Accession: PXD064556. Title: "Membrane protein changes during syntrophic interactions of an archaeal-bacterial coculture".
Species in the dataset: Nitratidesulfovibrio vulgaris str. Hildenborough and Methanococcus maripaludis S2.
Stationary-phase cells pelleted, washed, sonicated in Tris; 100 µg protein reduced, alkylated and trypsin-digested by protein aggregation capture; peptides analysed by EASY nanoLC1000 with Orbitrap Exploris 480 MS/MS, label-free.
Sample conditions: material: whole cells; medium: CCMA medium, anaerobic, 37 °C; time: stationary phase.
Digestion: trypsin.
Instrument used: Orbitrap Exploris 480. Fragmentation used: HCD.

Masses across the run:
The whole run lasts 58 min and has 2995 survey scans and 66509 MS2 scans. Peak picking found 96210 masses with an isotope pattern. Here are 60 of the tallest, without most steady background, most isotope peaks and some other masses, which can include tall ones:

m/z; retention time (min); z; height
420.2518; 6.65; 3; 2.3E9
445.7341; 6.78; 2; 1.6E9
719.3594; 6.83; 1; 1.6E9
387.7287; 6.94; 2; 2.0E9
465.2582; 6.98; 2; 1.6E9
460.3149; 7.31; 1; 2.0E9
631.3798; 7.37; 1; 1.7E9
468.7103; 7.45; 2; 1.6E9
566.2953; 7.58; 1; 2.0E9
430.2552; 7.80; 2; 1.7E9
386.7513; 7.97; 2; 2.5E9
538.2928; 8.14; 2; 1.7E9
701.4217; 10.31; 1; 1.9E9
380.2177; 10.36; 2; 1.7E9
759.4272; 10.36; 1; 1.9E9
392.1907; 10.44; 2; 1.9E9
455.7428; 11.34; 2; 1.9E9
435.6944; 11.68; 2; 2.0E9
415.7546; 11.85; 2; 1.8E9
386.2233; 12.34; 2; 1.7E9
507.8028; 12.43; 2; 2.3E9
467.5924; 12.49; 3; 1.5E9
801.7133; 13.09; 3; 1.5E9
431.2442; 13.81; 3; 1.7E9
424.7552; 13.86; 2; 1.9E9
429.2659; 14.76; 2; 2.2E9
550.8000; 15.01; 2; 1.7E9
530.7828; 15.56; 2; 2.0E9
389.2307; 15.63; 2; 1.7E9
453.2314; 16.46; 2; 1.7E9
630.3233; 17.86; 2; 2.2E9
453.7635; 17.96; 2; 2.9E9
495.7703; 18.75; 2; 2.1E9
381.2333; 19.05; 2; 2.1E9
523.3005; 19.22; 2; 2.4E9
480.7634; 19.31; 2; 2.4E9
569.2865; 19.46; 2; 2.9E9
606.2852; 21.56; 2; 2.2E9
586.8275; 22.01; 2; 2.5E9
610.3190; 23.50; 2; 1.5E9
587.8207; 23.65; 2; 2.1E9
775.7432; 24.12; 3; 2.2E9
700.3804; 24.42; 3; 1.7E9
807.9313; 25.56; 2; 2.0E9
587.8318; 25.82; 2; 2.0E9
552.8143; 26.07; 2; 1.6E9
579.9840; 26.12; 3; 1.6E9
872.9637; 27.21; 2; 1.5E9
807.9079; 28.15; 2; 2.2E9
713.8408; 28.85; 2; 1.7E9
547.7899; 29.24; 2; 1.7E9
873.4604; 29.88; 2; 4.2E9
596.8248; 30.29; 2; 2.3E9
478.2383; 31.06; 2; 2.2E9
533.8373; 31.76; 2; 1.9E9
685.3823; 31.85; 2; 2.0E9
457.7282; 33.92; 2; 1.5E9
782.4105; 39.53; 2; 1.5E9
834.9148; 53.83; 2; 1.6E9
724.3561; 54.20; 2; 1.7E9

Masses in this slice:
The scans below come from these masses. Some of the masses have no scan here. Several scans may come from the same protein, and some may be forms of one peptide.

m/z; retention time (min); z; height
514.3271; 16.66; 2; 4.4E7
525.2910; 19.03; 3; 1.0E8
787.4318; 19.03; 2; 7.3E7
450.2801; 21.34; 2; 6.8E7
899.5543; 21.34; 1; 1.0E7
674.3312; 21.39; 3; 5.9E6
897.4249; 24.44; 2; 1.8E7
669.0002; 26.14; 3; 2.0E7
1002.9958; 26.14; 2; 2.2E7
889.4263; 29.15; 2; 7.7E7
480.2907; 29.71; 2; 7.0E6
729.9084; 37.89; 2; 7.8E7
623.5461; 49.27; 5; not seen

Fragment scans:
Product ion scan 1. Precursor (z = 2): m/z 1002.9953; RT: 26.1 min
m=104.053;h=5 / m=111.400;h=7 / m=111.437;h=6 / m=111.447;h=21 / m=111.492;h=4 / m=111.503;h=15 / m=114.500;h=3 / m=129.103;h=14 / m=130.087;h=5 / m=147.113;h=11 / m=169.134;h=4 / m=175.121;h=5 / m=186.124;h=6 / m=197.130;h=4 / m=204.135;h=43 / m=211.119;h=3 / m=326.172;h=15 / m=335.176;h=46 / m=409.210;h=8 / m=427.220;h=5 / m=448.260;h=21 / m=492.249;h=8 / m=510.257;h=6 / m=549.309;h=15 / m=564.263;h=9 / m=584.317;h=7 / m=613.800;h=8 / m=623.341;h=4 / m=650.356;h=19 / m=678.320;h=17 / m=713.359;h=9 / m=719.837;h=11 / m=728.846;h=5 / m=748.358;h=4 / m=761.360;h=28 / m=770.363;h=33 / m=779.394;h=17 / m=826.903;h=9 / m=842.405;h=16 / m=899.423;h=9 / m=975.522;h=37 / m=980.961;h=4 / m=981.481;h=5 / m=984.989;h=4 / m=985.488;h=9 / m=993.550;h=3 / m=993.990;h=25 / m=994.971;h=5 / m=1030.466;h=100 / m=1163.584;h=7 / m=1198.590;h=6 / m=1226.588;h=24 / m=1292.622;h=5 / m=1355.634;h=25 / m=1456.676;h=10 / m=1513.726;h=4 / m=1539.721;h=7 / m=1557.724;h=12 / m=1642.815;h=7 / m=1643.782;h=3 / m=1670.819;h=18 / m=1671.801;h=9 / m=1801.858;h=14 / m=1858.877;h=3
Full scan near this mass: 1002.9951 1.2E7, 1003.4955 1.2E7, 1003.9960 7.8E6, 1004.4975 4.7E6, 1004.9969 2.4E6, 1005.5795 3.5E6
Explained peaks: {"104.053": "immonium M", "129.103": "y1-H2O", "130.087": "y1-NH3", "147.113": "y1", "169.134": "int. PV-CO", "186.124": "y2-H2O", "197.130": "int. PV", "204.135": "y2", "211.119": "b2-NH3", "326.172": "int. PVE", "335.176": "y3", "427.220": "int. PVET", "448.260": "y4", "549.309": "y5", "564.263": "b10++", "584.317": "b5", "613.800": "b11++", "650.356": "y6", "678.320": "b12++", "713.359": "b6", "719.837": "b13-H2O++", "728.846": "b13++", "770.363": "b14-H2O++", "779.394": "y7", "826.903": "b15-H2O++", "842.405": "b7", "899.423": "b8", "975.522": "y9", "993.990": "precursor-H2O++", "1030.466": "b9", "1163.584": "y11", "1198.590": "a11", "1226.588": "b11", "1292.622": "y12", "1355.634": "b12", "1456.676": "b13", "1539.721": "b14-H2O", "1557.724": "b14", "1642.815": "a15", "1670.819": "b15", "1801.858": "b16", "1858.877": "b17"}
Sequences that fit:
#1 ARLNEEEGMPVETTLMGK - near certain, 99%
Source protein: Iron-sulfur cluster-binding protein (DVU_3033, Q726S3, Nitratidesulfovibrio vulgaris)

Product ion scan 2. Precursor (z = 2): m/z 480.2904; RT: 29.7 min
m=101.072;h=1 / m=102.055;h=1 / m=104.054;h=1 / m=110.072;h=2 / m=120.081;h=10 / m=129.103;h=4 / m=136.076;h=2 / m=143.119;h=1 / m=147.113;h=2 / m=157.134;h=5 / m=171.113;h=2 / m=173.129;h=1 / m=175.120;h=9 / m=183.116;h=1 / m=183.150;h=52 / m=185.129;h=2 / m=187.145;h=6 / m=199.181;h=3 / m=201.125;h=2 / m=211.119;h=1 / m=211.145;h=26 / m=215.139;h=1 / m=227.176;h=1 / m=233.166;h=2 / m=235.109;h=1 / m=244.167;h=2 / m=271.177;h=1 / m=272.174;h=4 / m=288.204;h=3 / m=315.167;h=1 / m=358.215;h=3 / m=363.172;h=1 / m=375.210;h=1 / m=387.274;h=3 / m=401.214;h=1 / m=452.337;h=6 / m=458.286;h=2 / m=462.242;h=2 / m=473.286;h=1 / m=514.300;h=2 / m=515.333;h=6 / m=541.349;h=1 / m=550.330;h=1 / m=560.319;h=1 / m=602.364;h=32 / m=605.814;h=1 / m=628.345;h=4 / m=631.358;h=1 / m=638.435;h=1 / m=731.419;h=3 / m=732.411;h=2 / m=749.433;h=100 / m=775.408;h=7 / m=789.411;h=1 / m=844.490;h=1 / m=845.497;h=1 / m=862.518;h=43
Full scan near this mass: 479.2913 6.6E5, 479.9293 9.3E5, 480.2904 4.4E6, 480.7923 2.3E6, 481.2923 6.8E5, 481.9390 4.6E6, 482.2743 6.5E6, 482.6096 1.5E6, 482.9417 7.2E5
Explained peaks: {"101.072": "immonium Q", "120.081": "immonium F", "175.120": "y1", "183.150": "a2", "211.145": "b2", "235.109": "int. FS", "271.177": "y2-NH3", "288.204": "y2", "315.167": "int. SQV", "358.215": "b3", "387.274": "y3", "515.333": "y4", "602.364": "y5", "731.419": "y6-H2O", "732.411": "y6-NH3", "749.433": "y6", "845.497": "y7-NH3", "862.518": "y7"}
Sequences that fit:
#1 PLFSQVLR - near certain, 99%
Source protein: Iron-sulfur cluster-binding protein (DVU_3033, Q726S3, Nitratidesulfovibrio vulgaris)

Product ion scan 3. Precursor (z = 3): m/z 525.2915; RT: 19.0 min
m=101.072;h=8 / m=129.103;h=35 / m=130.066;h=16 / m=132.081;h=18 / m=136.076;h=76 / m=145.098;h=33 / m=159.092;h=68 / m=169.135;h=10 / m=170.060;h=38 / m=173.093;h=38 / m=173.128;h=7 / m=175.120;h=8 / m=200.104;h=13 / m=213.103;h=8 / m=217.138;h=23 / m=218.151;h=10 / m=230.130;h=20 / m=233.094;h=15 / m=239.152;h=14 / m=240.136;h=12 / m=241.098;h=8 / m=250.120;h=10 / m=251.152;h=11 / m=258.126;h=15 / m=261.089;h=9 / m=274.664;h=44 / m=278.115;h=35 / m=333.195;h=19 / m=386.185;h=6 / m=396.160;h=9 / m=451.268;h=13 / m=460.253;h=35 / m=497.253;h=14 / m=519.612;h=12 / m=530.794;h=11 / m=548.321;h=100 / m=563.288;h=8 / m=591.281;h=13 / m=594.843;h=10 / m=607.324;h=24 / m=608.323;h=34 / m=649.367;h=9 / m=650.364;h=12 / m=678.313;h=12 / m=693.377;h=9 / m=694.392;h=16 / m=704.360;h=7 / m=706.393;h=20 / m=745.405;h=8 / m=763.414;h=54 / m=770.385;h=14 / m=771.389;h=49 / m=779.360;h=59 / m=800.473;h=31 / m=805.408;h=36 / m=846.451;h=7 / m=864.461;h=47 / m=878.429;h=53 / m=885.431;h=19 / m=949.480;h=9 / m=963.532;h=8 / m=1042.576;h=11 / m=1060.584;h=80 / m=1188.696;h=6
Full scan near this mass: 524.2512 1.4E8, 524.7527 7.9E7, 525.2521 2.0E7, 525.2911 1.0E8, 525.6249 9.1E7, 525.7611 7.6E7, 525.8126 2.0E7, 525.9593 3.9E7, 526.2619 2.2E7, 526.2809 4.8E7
Explained peaks: {"101.072": "immonium Q", "136.076": "immonium Y", "159.092": "immonium W", "175.120": "y1", "200.104": "int. AQ", "230.130": "a2", "258.126": "b2", "274.664": "y4++", "386.185": "b3", "451.268": "y3", "497.253": "b4-NH3", "519.612": "precursor-NH3+++", "530.794": "y10++", "548.321": "y4", "594.843": "y11++", "649.367": "y5", "650.364": "y12-NH3++", "693.377": "b6-NH3", "694.392": "y13++", "706.393": "y6", "745.405": "y7-H2O", "763.414": "y7", "846.451": "y8-H2O", "864.461": "y8", "963.532": "y9", "1042.576": "y10-H2O", "1060.584": "y10"}
Sequences that fit:
#1 WAQKPVTGGTPYIR - near certain, 99%
Source protein: Iron-sulfur cluster-binding protein (DVU_3033, Q726S3, Nitratidesulfovibrio vulgaris)
Likely also present: TAVTDWETK (2+), giving b2 173.093, y4 563.288, y5 678.313, y6 779.360, y7 878.429

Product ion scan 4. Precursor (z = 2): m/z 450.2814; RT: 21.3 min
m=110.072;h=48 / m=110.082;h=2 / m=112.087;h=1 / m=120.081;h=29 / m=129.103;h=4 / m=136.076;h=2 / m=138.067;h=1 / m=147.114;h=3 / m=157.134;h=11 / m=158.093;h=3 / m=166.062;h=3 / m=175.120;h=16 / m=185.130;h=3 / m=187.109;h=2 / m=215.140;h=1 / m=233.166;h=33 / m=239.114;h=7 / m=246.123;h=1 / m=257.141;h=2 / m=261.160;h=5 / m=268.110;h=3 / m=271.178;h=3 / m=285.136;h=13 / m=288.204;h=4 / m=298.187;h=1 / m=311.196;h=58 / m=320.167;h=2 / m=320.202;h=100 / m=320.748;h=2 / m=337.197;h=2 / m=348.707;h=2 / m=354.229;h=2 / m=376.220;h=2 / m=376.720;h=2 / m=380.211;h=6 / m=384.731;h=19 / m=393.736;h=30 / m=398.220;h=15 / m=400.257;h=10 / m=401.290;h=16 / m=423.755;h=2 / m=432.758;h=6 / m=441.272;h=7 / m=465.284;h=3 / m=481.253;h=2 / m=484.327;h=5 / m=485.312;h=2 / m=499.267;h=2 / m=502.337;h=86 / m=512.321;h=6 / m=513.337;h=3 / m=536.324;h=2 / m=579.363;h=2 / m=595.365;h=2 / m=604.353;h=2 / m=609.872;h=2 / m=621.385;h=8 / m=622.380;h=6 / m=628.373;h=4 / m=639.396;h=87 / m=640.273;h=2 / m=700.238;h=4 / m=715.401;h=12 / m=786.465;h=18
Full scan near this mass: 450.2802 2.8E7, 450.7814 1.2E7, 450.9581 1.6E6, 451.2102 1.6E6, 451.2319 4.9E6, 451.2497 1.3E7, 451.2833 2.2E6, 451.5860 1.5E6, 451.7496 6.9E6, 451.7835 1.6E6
Explained peaks: {"110.072": "immonium H", "112.087": "immonium R-NH3", "120.081": "immonium F", "158.093": "y1-NH3", "175.120": "y1", "215.140": "int. TL", "233.166": "a2", "239.114": "int. HT", "257.141": "int. FH-CO", "261.160": "b2", "271.178": "y2-NH3", "285.136": "int. FH", "288.204": "y2", "311.196": "y5-H2O++", "320.202": "y5++", "380.211": "b3-H2O", "384.731": "y6-H2O++", "393.736": "y6++", "398.220": "b3", "401.290": "y3", "441.272": "precursor-H2O++", "465.284": "int. HTLL", "481.253": "b4-H2O", "484.327": "y4-H2O", "485.312": "y4-NH3", "499.267": "b4", "502.337": "y4", "621.385": "y5-H2O", "639.396": "y5", "786.465": "y6"}
Sequences that fit:
#1 LFHTLLR - near certain, 99%
Source protein: Iron-sulfur cluster-binding protein (DVU_3033, Q726S3, Nitratidesulfovibrio vulgaris)

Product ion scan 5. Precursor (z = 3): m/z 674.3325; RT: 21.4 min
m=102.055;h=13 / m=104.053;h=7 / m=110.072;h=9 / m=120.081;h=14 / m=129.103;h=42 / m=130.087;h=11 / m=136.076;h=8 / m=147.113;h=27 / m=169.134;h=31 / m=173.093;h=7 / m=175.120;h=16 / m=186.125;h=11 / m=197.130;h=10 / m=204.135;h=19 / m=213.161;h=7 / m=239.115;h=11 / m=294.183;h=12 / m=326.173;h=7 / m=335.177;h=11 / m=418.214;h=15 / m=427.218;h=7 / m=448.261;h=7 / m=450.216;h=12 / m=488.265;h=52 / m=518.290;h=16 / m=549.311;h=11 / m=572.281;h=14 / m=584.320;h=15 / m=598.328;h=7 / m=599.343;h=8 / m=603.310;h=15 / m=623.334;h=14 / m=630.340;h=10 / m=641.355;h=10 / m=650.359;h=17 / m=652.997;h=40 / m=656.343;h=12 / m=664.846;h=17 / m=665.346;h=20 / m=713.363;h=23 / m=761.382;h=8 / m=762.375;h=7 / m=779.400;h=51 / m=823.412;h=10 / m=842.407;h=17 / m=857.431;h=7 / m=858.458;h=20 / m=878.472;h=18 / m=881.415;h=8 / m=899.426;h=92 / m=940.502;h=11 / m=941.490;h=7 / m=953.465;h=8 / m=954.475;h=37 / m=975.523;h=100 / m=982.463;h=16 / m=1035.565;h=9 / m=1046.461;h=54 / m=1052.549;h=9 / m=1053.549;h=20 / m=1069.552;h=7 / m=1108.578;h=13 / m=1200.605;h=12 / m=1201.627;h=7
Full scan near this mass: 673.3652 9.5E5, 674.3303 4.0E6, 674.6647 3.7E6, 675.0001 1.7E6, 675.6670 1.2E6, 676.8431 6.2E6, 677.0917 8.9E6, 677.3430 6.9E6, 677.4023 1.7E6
Against scan 1, the neutral mass is about 16.00 Da heavier. The peaks in common include that scan's y1, y2, y3, y4, y5, y6, y7 and y9. Shifted by that mass: that scan's b9 to 1046.461.
Explained peaks: {"102.055": "immonium E", "104.053": "immonium M", "129.103": "y1-H2O", "130.087": "y1-NH3", "147.113": "y1", "169.134": "int. PV-CO", "186.125": "y2-H2O", "197.130": "int. PV", "204.135": "y2", "326.173": "int. PVE", "335.177": "y3", "427.218": "int. PVET", "448.261": "y4", "450.216": "b8++", "488.265": "y9++", "549.311": "y5", "584.320": "b5", "641.355": "int. PVETTL", "650.359": "y6", "652.997": "precursor-CH4SO+++", "713.363": "b6", "762.375": "y7-NH3", "779.400": "y7", "842.407": "b7", "878.472": "y8", "881.415": "b8-H2O", "899.426": "b8", "975.523": "y9", "982.463": "b9-CH4SO", "1046.461": "b9"}
Sequences that fit:
#1 ARLNEEEGM(+15.99)PVETTLMGK - near certain, 99%
Source protein: Iron-sulfur cluster-binding protein (DVU_3033, Q726S3, Nitratidesulfovibrio vulgaris)

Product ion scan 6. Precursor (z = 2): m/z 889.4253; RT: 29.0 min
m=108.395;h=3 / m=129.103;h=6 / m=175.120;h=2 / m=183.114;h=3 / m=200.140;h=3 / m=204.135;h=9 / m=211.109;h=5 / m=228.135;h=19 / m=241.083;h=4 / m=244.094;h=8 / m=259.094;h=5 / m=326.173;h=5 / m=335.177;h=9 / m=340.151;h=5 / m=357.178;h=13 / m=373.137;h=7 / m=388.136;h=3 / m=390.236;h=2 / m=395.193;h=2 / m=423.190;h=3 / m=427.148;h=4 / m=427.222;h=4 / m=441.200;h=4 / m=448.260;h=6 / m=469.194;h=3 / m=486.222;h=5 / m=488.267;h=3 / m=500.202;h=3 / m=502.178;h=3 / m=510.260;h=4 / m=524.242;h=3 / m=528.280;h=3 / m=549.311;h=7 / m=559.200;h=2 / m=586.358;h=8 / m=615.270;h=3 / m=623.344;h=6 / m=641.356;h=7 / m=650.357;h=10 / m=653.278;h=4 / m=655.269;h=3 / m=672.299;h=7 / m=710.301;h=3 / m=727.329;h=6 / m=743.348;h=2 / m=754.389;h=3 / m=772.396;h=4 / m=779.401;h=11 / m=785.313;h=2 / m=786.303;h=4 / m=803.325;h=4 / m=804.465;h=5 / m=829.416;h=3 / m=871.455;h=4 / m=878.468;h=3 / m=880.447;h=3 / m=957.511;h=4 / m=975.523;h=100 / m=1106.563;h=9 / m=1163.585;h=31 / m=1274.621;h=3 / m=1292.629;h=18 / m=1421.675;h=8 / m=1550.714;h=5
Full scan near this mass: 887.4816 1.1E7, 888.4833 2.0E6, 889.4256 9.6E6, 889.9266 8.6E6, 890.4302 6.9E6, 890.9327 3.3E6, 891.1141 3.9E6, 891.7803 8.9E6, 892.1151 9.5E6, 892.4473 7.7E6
Compared with scan 1, this peptide measures about 227.14 Da lighter. Recurring here: scan 1's y3, y4, y5, y6, y7, y9, y11 and y12. Shifted by that mass: scan 1's b5 to 357.178 (b3 here), b6 to 486.222 (b4 here), b7 to 615.270 (b5 here), b9 to 803.325 (b7 here).
Explained peaks: {"129.103": "y1-H2O", "200.140": "a2", "204.135": "y2", "211.109": "b2-NH3", "228.135": "b2", "241.083": "int. EE-H2O", "244.094": "int. NE", "259.094": "int. EE", "326.173": "int. PVE", "335.177": "y3", "340.151": "b3-NH3", "357.178": "b3", "373.137": "int. NEE", "388.136": "int. EEE", "427.222": "int. PVET", "448.260": "y4", "469.194": "b4-NH3", "486.222": "b4", "488.267": "y9++", "502.178": "int. NEEE", "549.311": "y5", "615.270": "b5", "641.356": "int. PVETTL", "650.357": "y6", "779.401": "y7", "785.313": "b7-H2O", "786.303": "b7-NH3", "803.325": "b7", "878.468": "y8", "957.511": "y9-H2O", "975.523": "y9", "1106.563": "y10", "1163.585": "y11", "1274.621": "y12-H2O", "1292.629": "y12", "1421.675": "y13", "1550.714": "y14"}
Sequences that fit:
#1 LNEEEGMPVETTLMGK - near certain, 99%
Source protein: Iron-sulfur cluster-binding protein (DVU_3033, Q726S3, Nitratidesulfovibrio vulgaris)

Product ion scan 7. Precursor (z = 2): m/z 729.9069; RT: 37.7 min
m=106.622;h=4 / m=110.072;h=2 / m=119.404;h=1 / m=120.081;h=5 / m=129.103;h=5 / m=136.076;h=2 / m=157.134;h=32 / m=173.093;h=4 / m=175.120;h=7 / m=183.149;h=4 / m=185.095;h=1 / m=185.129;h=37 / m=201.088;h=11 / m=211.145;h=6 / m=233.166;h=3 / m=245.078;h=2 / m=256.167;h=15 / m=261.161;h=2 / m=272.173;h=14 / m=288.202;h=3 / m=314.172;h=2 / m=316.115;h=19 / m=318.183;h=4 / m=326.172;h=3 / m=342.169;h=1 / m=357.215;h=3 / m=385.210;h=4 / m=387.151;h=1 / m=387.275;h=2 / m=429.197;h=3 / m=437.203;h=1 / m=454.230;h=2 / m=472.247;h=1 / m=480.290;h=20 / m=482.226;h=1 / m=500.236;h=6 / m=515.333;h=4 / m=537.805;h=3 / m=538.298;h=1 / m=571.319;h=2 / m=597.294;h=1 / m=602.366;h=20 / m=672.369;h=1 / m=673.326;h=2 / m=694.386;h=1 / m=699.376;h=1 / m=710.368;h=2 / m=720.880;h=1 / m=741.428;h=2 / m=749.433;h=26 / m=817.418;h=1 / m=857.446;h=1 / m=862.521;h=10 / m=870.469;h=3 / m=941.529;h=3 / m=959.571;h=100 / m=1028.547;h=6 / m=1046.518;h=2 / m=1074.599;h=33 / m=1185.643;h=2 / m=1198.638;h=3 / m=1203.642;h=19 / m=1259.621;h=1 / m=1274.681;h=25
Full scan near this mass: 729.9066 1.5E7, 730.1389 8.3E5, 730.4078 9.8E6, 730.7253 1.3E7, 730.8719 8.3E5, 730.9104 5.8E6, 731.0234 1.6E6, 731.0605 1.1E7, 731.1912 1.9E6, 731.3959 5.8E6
Relative to scan 2, this peptide measures about 499.23 Da heavier. Shared peaks include scan 2's y1, y2, y3, y4, y5, y6 and y7. Moved by the same mass: that scan's b3 to 857.446 (b8 here).
Explained peaks: {"120.081": "immonium F", "157.134": "a2", "173.093": "int. AE-CO", "175.120": "y1", "183.149": "int. PL-CO", "185.129": "b2", "201.088": "int. AE", "211.145": "int. PL", "233.166": "int. LF-CO", "245.078": "int. ED", "256.167": "b3", "261.161": "int. LF", "288.202": "y2", "314.172": "int. LAE", "316.115": "int. AED", "326.172": "int. DPL", "357.215": "a4", "385.210": "b4", "387.275": "y3", "429.197": "int. LAED", "480.290": "y8++", "482.226": "b5-H2O", "500.236": "b5", "515.333": "y4", "537.805": "y9++", "597.294": "b6", "602.366": "y5", "694.386": "y12++", "749.433": "y6", "857.446": "b8", "862.521": "y7", "959.571": "y8", "1074.599": "y9", "1185.643": "y10-H2O", "1203.642": "y10", "1274.681": "y11"}
Sequences that fit:
#1 ALAEDPLFSQVLR - near certain, 99%
Source protein: Iron-sulfur cluster-binding protein (DVU_3033, Q726S3, Nitratidesulfovibrio vulgaris)

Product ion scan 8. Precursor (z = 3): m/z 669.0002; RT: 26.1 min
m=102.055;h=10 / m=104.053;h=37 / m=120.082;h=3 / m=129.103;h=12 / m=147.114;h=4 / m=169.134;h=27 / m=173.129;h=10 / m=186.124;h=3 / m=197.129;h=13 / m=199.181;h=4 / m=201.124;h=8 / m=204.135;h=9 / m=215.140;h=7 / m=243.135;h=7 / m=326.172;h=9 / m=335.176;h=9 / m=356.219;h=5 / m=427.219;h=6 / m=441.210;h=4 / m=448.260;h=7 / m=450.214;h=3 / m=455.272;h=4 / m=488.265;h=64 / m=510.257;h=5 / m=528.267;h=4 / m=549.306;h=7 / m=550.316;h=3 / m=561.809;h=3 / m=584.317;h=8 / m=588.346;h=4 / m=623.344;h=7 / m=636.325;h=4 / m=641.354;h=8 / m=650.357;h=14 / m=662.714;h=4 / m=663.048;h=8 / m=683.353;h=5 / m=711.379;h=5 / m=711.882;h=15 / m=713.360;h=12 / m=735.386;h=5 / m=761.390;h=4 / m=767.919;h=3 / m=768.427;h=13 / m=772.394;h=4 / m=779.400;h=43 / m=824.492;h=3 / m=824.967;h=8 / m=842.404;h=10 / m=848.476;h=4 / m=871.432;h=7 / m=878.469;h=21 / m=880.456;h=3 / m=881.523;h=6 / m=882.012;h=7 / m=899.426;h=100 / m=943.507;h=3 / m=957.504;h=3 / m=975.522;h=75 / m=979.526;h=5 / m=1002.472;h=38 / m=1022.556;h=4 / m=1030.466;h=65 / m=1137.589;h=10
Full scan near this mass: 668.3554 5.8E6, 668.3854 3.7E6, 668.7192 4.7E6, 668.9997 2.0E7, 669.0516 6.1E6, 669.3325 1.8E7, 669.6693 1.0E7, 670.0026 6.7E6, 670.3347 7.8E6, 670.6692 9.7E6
The same neutral mass as scan 1, at another charge and at about the same time. The peaks in common include that scan's y1, y2, y3, y4, y5, y6, y7 and y9.
Explained peaks: {"102.055": "immonium E", "104.053": "immonium M", "129.103": "y1-H2O", "147.114": "y1", "169.134": "int. PV-CO", "186.124": "y2-H2O", "197.129": "int. PV", "204.135": "y2", "215.140": "int. TL", "326.172": "int. PVE", "335.176": "y3", "427.219": "int. PVET", "441.210": "b8-H2O++", "448.260": "y4", "450.214": "b8++", "455.272": "b4", "488.265": "y9++", "528.267": "int. PVETT", "549.306": "y5", "584.317": "b5", "641.354": "int. PVETTL", "650.357": "y6", "713.360": "b6", "761.390": "y7-H2O", "779.400": "y7", "842.404": "b7", "871.432": "a8", "878.469": "y8", "899.426": "b8", "957.504": "y9-H2O", "975.522": "y9", "1002.472": "a9", "1030.466": "b9"}
Sequences that fit:
#1 ARLNEEEGMPVETTLMGK - near certain, 99%
Source protein: Iron-sulfur cluster-binding protein (DVU_3033, Q726S3, Nitratidesulfovibrio vulgaris)

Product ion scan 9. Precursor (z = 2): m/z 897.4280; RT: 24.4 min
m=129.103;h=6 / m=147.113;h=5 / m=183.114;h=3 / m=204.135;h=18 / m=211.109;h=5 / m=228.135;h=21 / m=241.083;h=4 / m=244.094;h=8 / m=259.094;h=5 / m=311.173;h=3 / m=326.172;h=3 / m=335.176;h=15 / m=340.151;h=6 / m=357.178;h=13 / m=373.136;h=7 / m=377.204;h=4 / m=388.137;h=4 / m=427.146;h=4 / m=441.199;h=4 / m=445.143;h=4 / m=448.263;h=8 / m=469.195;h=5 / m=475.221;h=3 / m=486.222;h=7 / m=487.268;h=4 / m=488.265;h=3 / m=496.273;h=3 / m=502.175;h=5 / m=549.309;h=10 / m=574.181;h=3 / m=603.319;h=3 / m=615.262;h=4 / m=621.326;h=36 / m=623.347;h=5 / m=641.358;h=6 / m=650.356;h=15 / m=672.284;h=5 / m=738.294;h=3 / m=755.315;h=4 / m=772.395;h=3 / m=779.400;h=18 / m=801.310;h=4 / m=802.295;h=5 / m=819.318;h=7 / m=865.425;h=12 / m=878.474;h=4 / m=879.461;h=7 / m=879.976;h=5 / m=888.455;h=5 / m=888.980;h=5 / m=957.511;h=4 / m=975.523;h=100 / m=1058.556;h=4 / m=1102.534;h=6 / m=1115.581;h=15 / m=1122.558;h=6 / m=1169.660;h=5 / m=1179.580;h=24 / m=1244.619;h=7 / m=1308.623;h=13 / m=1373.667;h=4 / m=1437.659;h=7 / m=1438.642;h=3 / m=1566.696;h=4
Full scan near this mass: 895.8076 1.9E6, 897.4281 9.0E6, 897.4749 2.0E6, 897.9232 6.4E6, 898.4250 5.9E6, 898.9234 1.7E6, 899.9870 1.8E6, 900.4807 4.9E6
Compared with scan 6, the neutral mass is about 16.01 Da heavier. Recurring here: that scan's y3, y4, y5, y6, y7, y8, y9 and y9++. Shifted by that mass: scan 6's b7 to 819.318, y10 to 1122.558, y11 to 1179.580, y12 to 1308.623, y13 to 1437.659.
Explained peaks: {"129.103": "y1-H2O", "147.113": "y1", "204.135": "y2", "211.109": "b2-NH3", "228.135": "b2", "241.083": "int. EE-H2O", "244.094": "int. NE", "259.094": "int. EE", "326.172": "int. PVE", "335.176": "y3", "340.151": "b3-NH3", "357.178": "b3", "373.136": "int. NEE", "388.137": "int. EEE", "448.263": "y4", "469.195": "b4-NH3", "486.222": "b4", "488.265": "y9++", "549.309": "y5", "615.262": "b5", "650.356": "y6", "672.284": "b6", "779.400": "y7", "801.310": "b7-H2O", "802.295": "b7-NH3", "819.318": "b7", "865.425": "precursor-CH4SO++", "878.474": "y8", "957.511": "y9-H2O", "975.523": "y9", "1058.556": "y10-CH4SO", "1115.581": "y11-CH4SO", "1122.558": "y10", "1179.580": "y11", "1244.619": "y12-CH4SO", "1308.623": "y12", "1373.667": "y13-CH4SO", "1437.659": "y13", "1566.696": "y14"}
Sequences that fit:
#1 LNEEEGM(+15.99)PVETTLMGK - near certain, 99%
Source protein: Iron-sulfur cluster-binding protein (DVU_3033, Q726S3, Nitratidesulfovibrio vulgaris)

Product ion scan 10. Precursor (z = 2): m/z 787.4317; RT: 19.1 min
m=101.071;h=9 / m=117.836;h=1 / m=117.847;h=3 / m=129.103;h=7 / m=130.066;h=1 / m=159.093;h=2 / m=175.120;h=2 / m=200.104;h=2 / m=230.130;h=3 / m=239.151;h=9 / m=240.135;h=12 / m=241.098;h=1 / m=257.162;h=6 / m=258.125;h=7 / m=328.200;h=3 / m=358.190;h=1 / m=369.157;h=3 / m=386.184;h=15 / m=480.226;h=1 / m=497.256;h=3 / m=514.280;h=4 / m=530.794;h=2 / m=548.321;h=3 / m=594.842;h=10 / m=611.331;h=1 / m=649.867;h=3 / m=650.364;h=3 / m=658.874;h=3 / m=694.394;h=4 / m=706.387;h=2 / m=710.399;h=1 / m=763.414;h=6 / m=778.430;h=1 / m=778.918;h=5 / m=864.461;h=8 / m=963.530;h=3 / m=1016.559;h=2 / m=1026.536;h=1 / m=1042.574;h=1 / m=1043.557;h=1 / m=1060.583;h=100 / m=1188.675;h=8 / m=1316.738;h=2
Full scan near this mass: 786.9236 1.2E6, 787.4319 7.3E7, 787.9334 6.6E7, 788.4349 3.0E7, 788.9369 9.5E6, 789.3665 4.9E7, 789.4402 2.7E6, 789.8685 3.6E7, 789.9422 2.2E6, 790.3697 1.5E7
Same neutral mass as scan 3, at another charge and at about the same time. The peaks in common include scan 3's y6, y7, y8, y9, y10, y10++, y11++ and y13++.
Explained peaks: {"101.071": "immonium Q", "159.093": "immonium W", "175.120": "y1", "200.104": "int. AQ", "230.130": "a2", "257.162": "int. QK", "258.125": "b2", "328.200": "int. AQK", "358.190": "a3", "369.157": "b3-NH3", "386.184": "b3", "497.256": "b4-NH3", "514.280": "b4", "530.794": "y10++", "548.321": "y4", "594.842": "y11++", "611.331": "b5", "649.867": "y12-H2O++", "650.364": "y12-NH3++", "658.874": "y12++", "694.394": "y13++", "706.387": "y6", "710.399": "b6", "763.414": "y7", "778.430": "precursor-H2O++", "778.918": "precursor-NH3++", "864.461": "y8", "963.530": "y9", "1026.536": "b10", "1042.574": "y10-H2O", "1043.557": "y10-NH3", "1060.583": "y10", "1188.675": "y11", "1316.738": "y12"}
Sequences that fit:
#1 WAQKPVTGGTPYIR - near certain, 99%
Source protein: Iron-sulfur cluster-binding protein (DVU_3033, Q726S3, Nitratidesulfovibrio vulgaris)

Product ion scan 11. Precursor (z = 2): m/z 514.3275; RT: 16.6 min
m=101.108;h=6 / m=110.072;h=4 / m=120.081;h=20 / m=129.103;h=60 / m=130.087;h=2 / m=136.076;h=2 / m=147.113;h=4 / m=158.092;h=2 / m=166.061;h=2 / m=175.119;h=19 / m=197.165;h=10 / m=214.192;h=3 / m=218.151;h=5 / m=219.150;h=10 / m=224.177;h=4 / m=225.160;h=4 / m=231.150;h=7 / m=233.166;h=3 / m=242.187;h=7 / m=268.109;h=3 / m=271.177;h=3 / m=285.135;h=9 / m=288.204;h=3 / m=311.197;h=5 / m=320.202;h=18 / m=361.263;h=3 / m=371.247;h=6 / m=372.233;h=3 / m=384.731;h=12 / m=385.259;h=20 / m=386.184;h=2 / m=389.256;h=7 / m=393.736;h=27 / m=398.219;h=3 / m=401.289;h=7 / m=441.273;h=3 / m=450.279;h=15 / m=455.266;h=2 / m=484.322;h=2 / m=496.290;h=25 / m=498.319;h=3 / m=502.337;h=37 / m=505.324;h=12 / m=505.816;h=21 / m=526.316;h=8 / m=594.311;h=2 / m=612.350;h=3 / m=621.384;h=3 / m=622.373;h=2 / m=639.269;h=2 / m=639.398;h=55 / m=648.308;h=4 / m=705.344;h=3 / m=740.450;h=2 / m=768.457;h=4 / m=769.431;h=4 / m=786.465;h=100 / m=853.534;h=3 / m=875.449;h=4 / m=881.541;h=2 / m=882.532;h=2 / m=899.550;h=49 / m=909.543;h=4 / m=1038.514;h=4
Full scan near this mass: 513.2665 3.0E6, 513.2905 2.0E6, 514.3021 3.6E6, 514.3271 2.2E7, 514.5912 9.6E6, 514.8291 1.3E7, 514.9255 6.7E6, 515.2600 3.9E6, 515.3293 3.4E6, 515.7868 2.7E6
Relative to scan 4, this peptide measures about 128.09 Da heavier. Shared peaks include that scan's y1, y2, y3, y4, y5, y5++, y6 and y6++. Shifted by that mass: scan 4's b2 to 389.256 (b3 here), b3 to 526.316 (b4 here).
Explained peaks: {"101.108": "a1", "110.072": "immonium H", "120.081": "immonium F", "158.092": "y1-NH3", "175.119": "y1", "214.192": "a2", "224.177": "b2-H2O", "225.160": "b2-NH3", "242.187": "b2", "271.177": "y2-NH3", "285.135": "int. FH", "288.204": "y2", "311.197": "y5-H2O++", "320.202": "y5++", "361.263": "a3", "371.247": "b3-H2O", "372.233": "b3-NH3", "384.731": "y6-H2O++", "386.184": "int. FHT", "389.256": "b3", "393.736": "y6++", "398.219": "int. LFH", "401.289": "y3", "441.273": "y7-H2O++", "450.279": "y7++", "484.322": "y4-H2O", "498.319": "a4", "502.337": "y4", "505.324": "precursor-H2O++", "505.816": "precursor-NH3++", "526.316": "b4", "621.384": "y5-H2O", "622.373": "y5-NH3", "639.398": "y5", "740.450": "b6", "768.457": "y6-H2O", "769.431": "y6-NH3", "786.465": "y6", "853.534": "b7", "881.541": "y7-H2O", "899.550": "y7"}
Sequences that fit:
#1 KLFHTLLR - near certain, 99%
Source protein: Iron-sulfur cluster-binding protein (DVU_3033, Q726S3, Nitratidesulfovibrio vulgaris)

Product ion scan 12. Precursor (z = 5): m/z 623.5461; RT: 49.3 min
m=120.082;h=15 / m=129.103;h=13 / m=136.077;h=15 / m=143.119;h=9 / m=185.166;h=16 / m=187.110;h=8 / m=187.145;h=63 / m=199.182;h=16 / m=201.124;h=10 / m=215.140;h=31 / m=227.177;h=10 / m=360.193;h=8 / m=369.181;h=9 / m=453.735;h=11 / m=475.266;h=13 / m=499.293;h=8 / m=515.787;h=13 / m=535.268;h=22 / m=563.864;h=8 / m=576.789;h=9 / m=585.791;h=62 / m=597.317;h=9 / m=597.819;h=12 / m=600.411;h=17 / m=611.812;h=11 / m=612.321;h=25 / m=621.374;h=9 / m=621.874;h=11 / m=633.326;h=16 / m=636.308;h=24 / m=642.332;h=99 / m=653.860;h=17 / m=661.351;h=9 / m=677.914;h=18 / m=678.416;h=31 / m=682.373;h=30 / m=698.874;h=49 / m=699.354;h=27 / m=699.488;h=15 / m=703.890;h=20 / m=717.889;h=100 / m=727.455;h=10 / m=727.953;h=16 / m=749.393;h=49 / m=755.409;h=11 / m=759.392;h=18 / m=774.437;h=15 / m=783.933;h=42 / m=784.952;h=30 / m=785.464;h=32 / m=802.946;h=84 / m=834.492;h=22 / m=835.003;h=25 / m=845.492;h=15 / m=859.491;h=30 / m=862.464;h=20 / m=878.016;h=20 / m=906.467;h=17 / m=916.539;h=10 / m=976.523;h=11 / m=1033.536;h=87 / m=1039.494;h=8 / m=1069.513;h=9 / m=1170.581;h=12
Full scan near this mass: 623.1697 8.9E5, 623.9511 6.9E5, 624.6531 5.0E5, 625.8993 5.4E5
Explained peaks: {"120.082": "immonium F", "129.103": "y1-H2O", "136.077": "immonium Y", "185.166": "a2", "187.145": "int. LT-CO", "199.182": "int. LI-CO", "215.140": "int. LT", "227.177": "int. LI", "453.735": "y7++", "475.266": "y4", "515.787": "b10++", "535.268": "y8++", "576.789": "y9-H2O++", "585.791": "y9++", "597.317": "b11++", "597.819": "b11++ M+1", "612.321": "y5", "633.326": "y10-H2O++", "642.332": "y10++", "653.860": "b12++", "682.373": "b13++", "698.874": "y11++", "717.889": "b14++", "755.409": "y12++", "759.392": "y6", "774.437": "b15++", "783.933": "y13++", "802.946": "b16++", "859.491": "b17++", "906.467": "y7", "1069.513": "y8", "1170.581": "y9"}
Sequences that fit:
#1 LVGGHKMGHIYIGAIGLILTYFFHGRDK - near certain, 99%
Source protein: Iron-sulfur cluster-binding protein (DVU_3033, Q726S3, Nitratidesulfovibrio vulgaris)

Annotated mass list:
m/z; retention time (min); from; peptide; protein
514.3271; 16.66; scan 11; KLFHTLLR; Iron-sulfur cluster-binding protein (Q726S3)
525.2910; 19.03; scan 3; WAQKPVTGGTPYIR; Iron-sulfur cluster-binding protein (Q726S3)
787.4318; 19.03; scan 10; WAQKPVTGGTPYIR; Iron-sulfur cluster-binding protein (Q726S3)
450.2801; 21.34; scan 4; LFHTLLR; Iron-sulfur cluster-binding protein (Q726S3)
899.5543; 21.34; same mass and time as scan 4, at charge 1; LFHTLLR; Iron-sulfur cluster-binding protein (Q726S3)
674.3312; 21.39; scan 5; ARLNEEEGM(+15.99)PVETTLMGK; Iron-sulfur cluster-binding protein (Q726S3)
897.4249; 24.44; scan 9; LNEEEGM(+15.99)PVETTLMGK; Iron-sulfur cluster-binding protein (Q726S3)
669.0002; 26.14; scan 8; ARLNEEEGMPVETTLMGK; Iron-sulfur cluster-binding protein (Q726S3)
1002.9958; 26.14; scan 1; ARLNEEEGMPVETTLMGK; Iron-sulfur cluster-binding protein (Q726S3)
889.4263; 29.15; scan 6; LNEEEGMPVETTLMGK; Iron-sulfur cluster-binding protein (Q726S3)
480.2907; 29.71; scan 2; PLFSQVLR; Iron-sulfur cluster-binding protein (Q726S3)
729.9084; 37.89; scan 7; ALAEDPLFSQVLR; Iron-sulfur cluster-binding protein (Q726S3)
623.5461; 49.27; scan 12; LVGGHKMGHIYIGAIGLILTYFFHGRDK; Iron-sulfur cluster-binding protein (Q726S3)

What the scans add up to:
- Scans 1, 2, 3, 4, 5, 6, 7, 8, 9, 10, 11 and 12: 8 peptides of Iron-sulfur cluster-binding protein (DVU_3033, Q726S3, Nitratidesulfovibrio vulgaris). These scans cover residues 300-312, 328-355, 388-405, 411-418 and 422-435 of its 717 residues.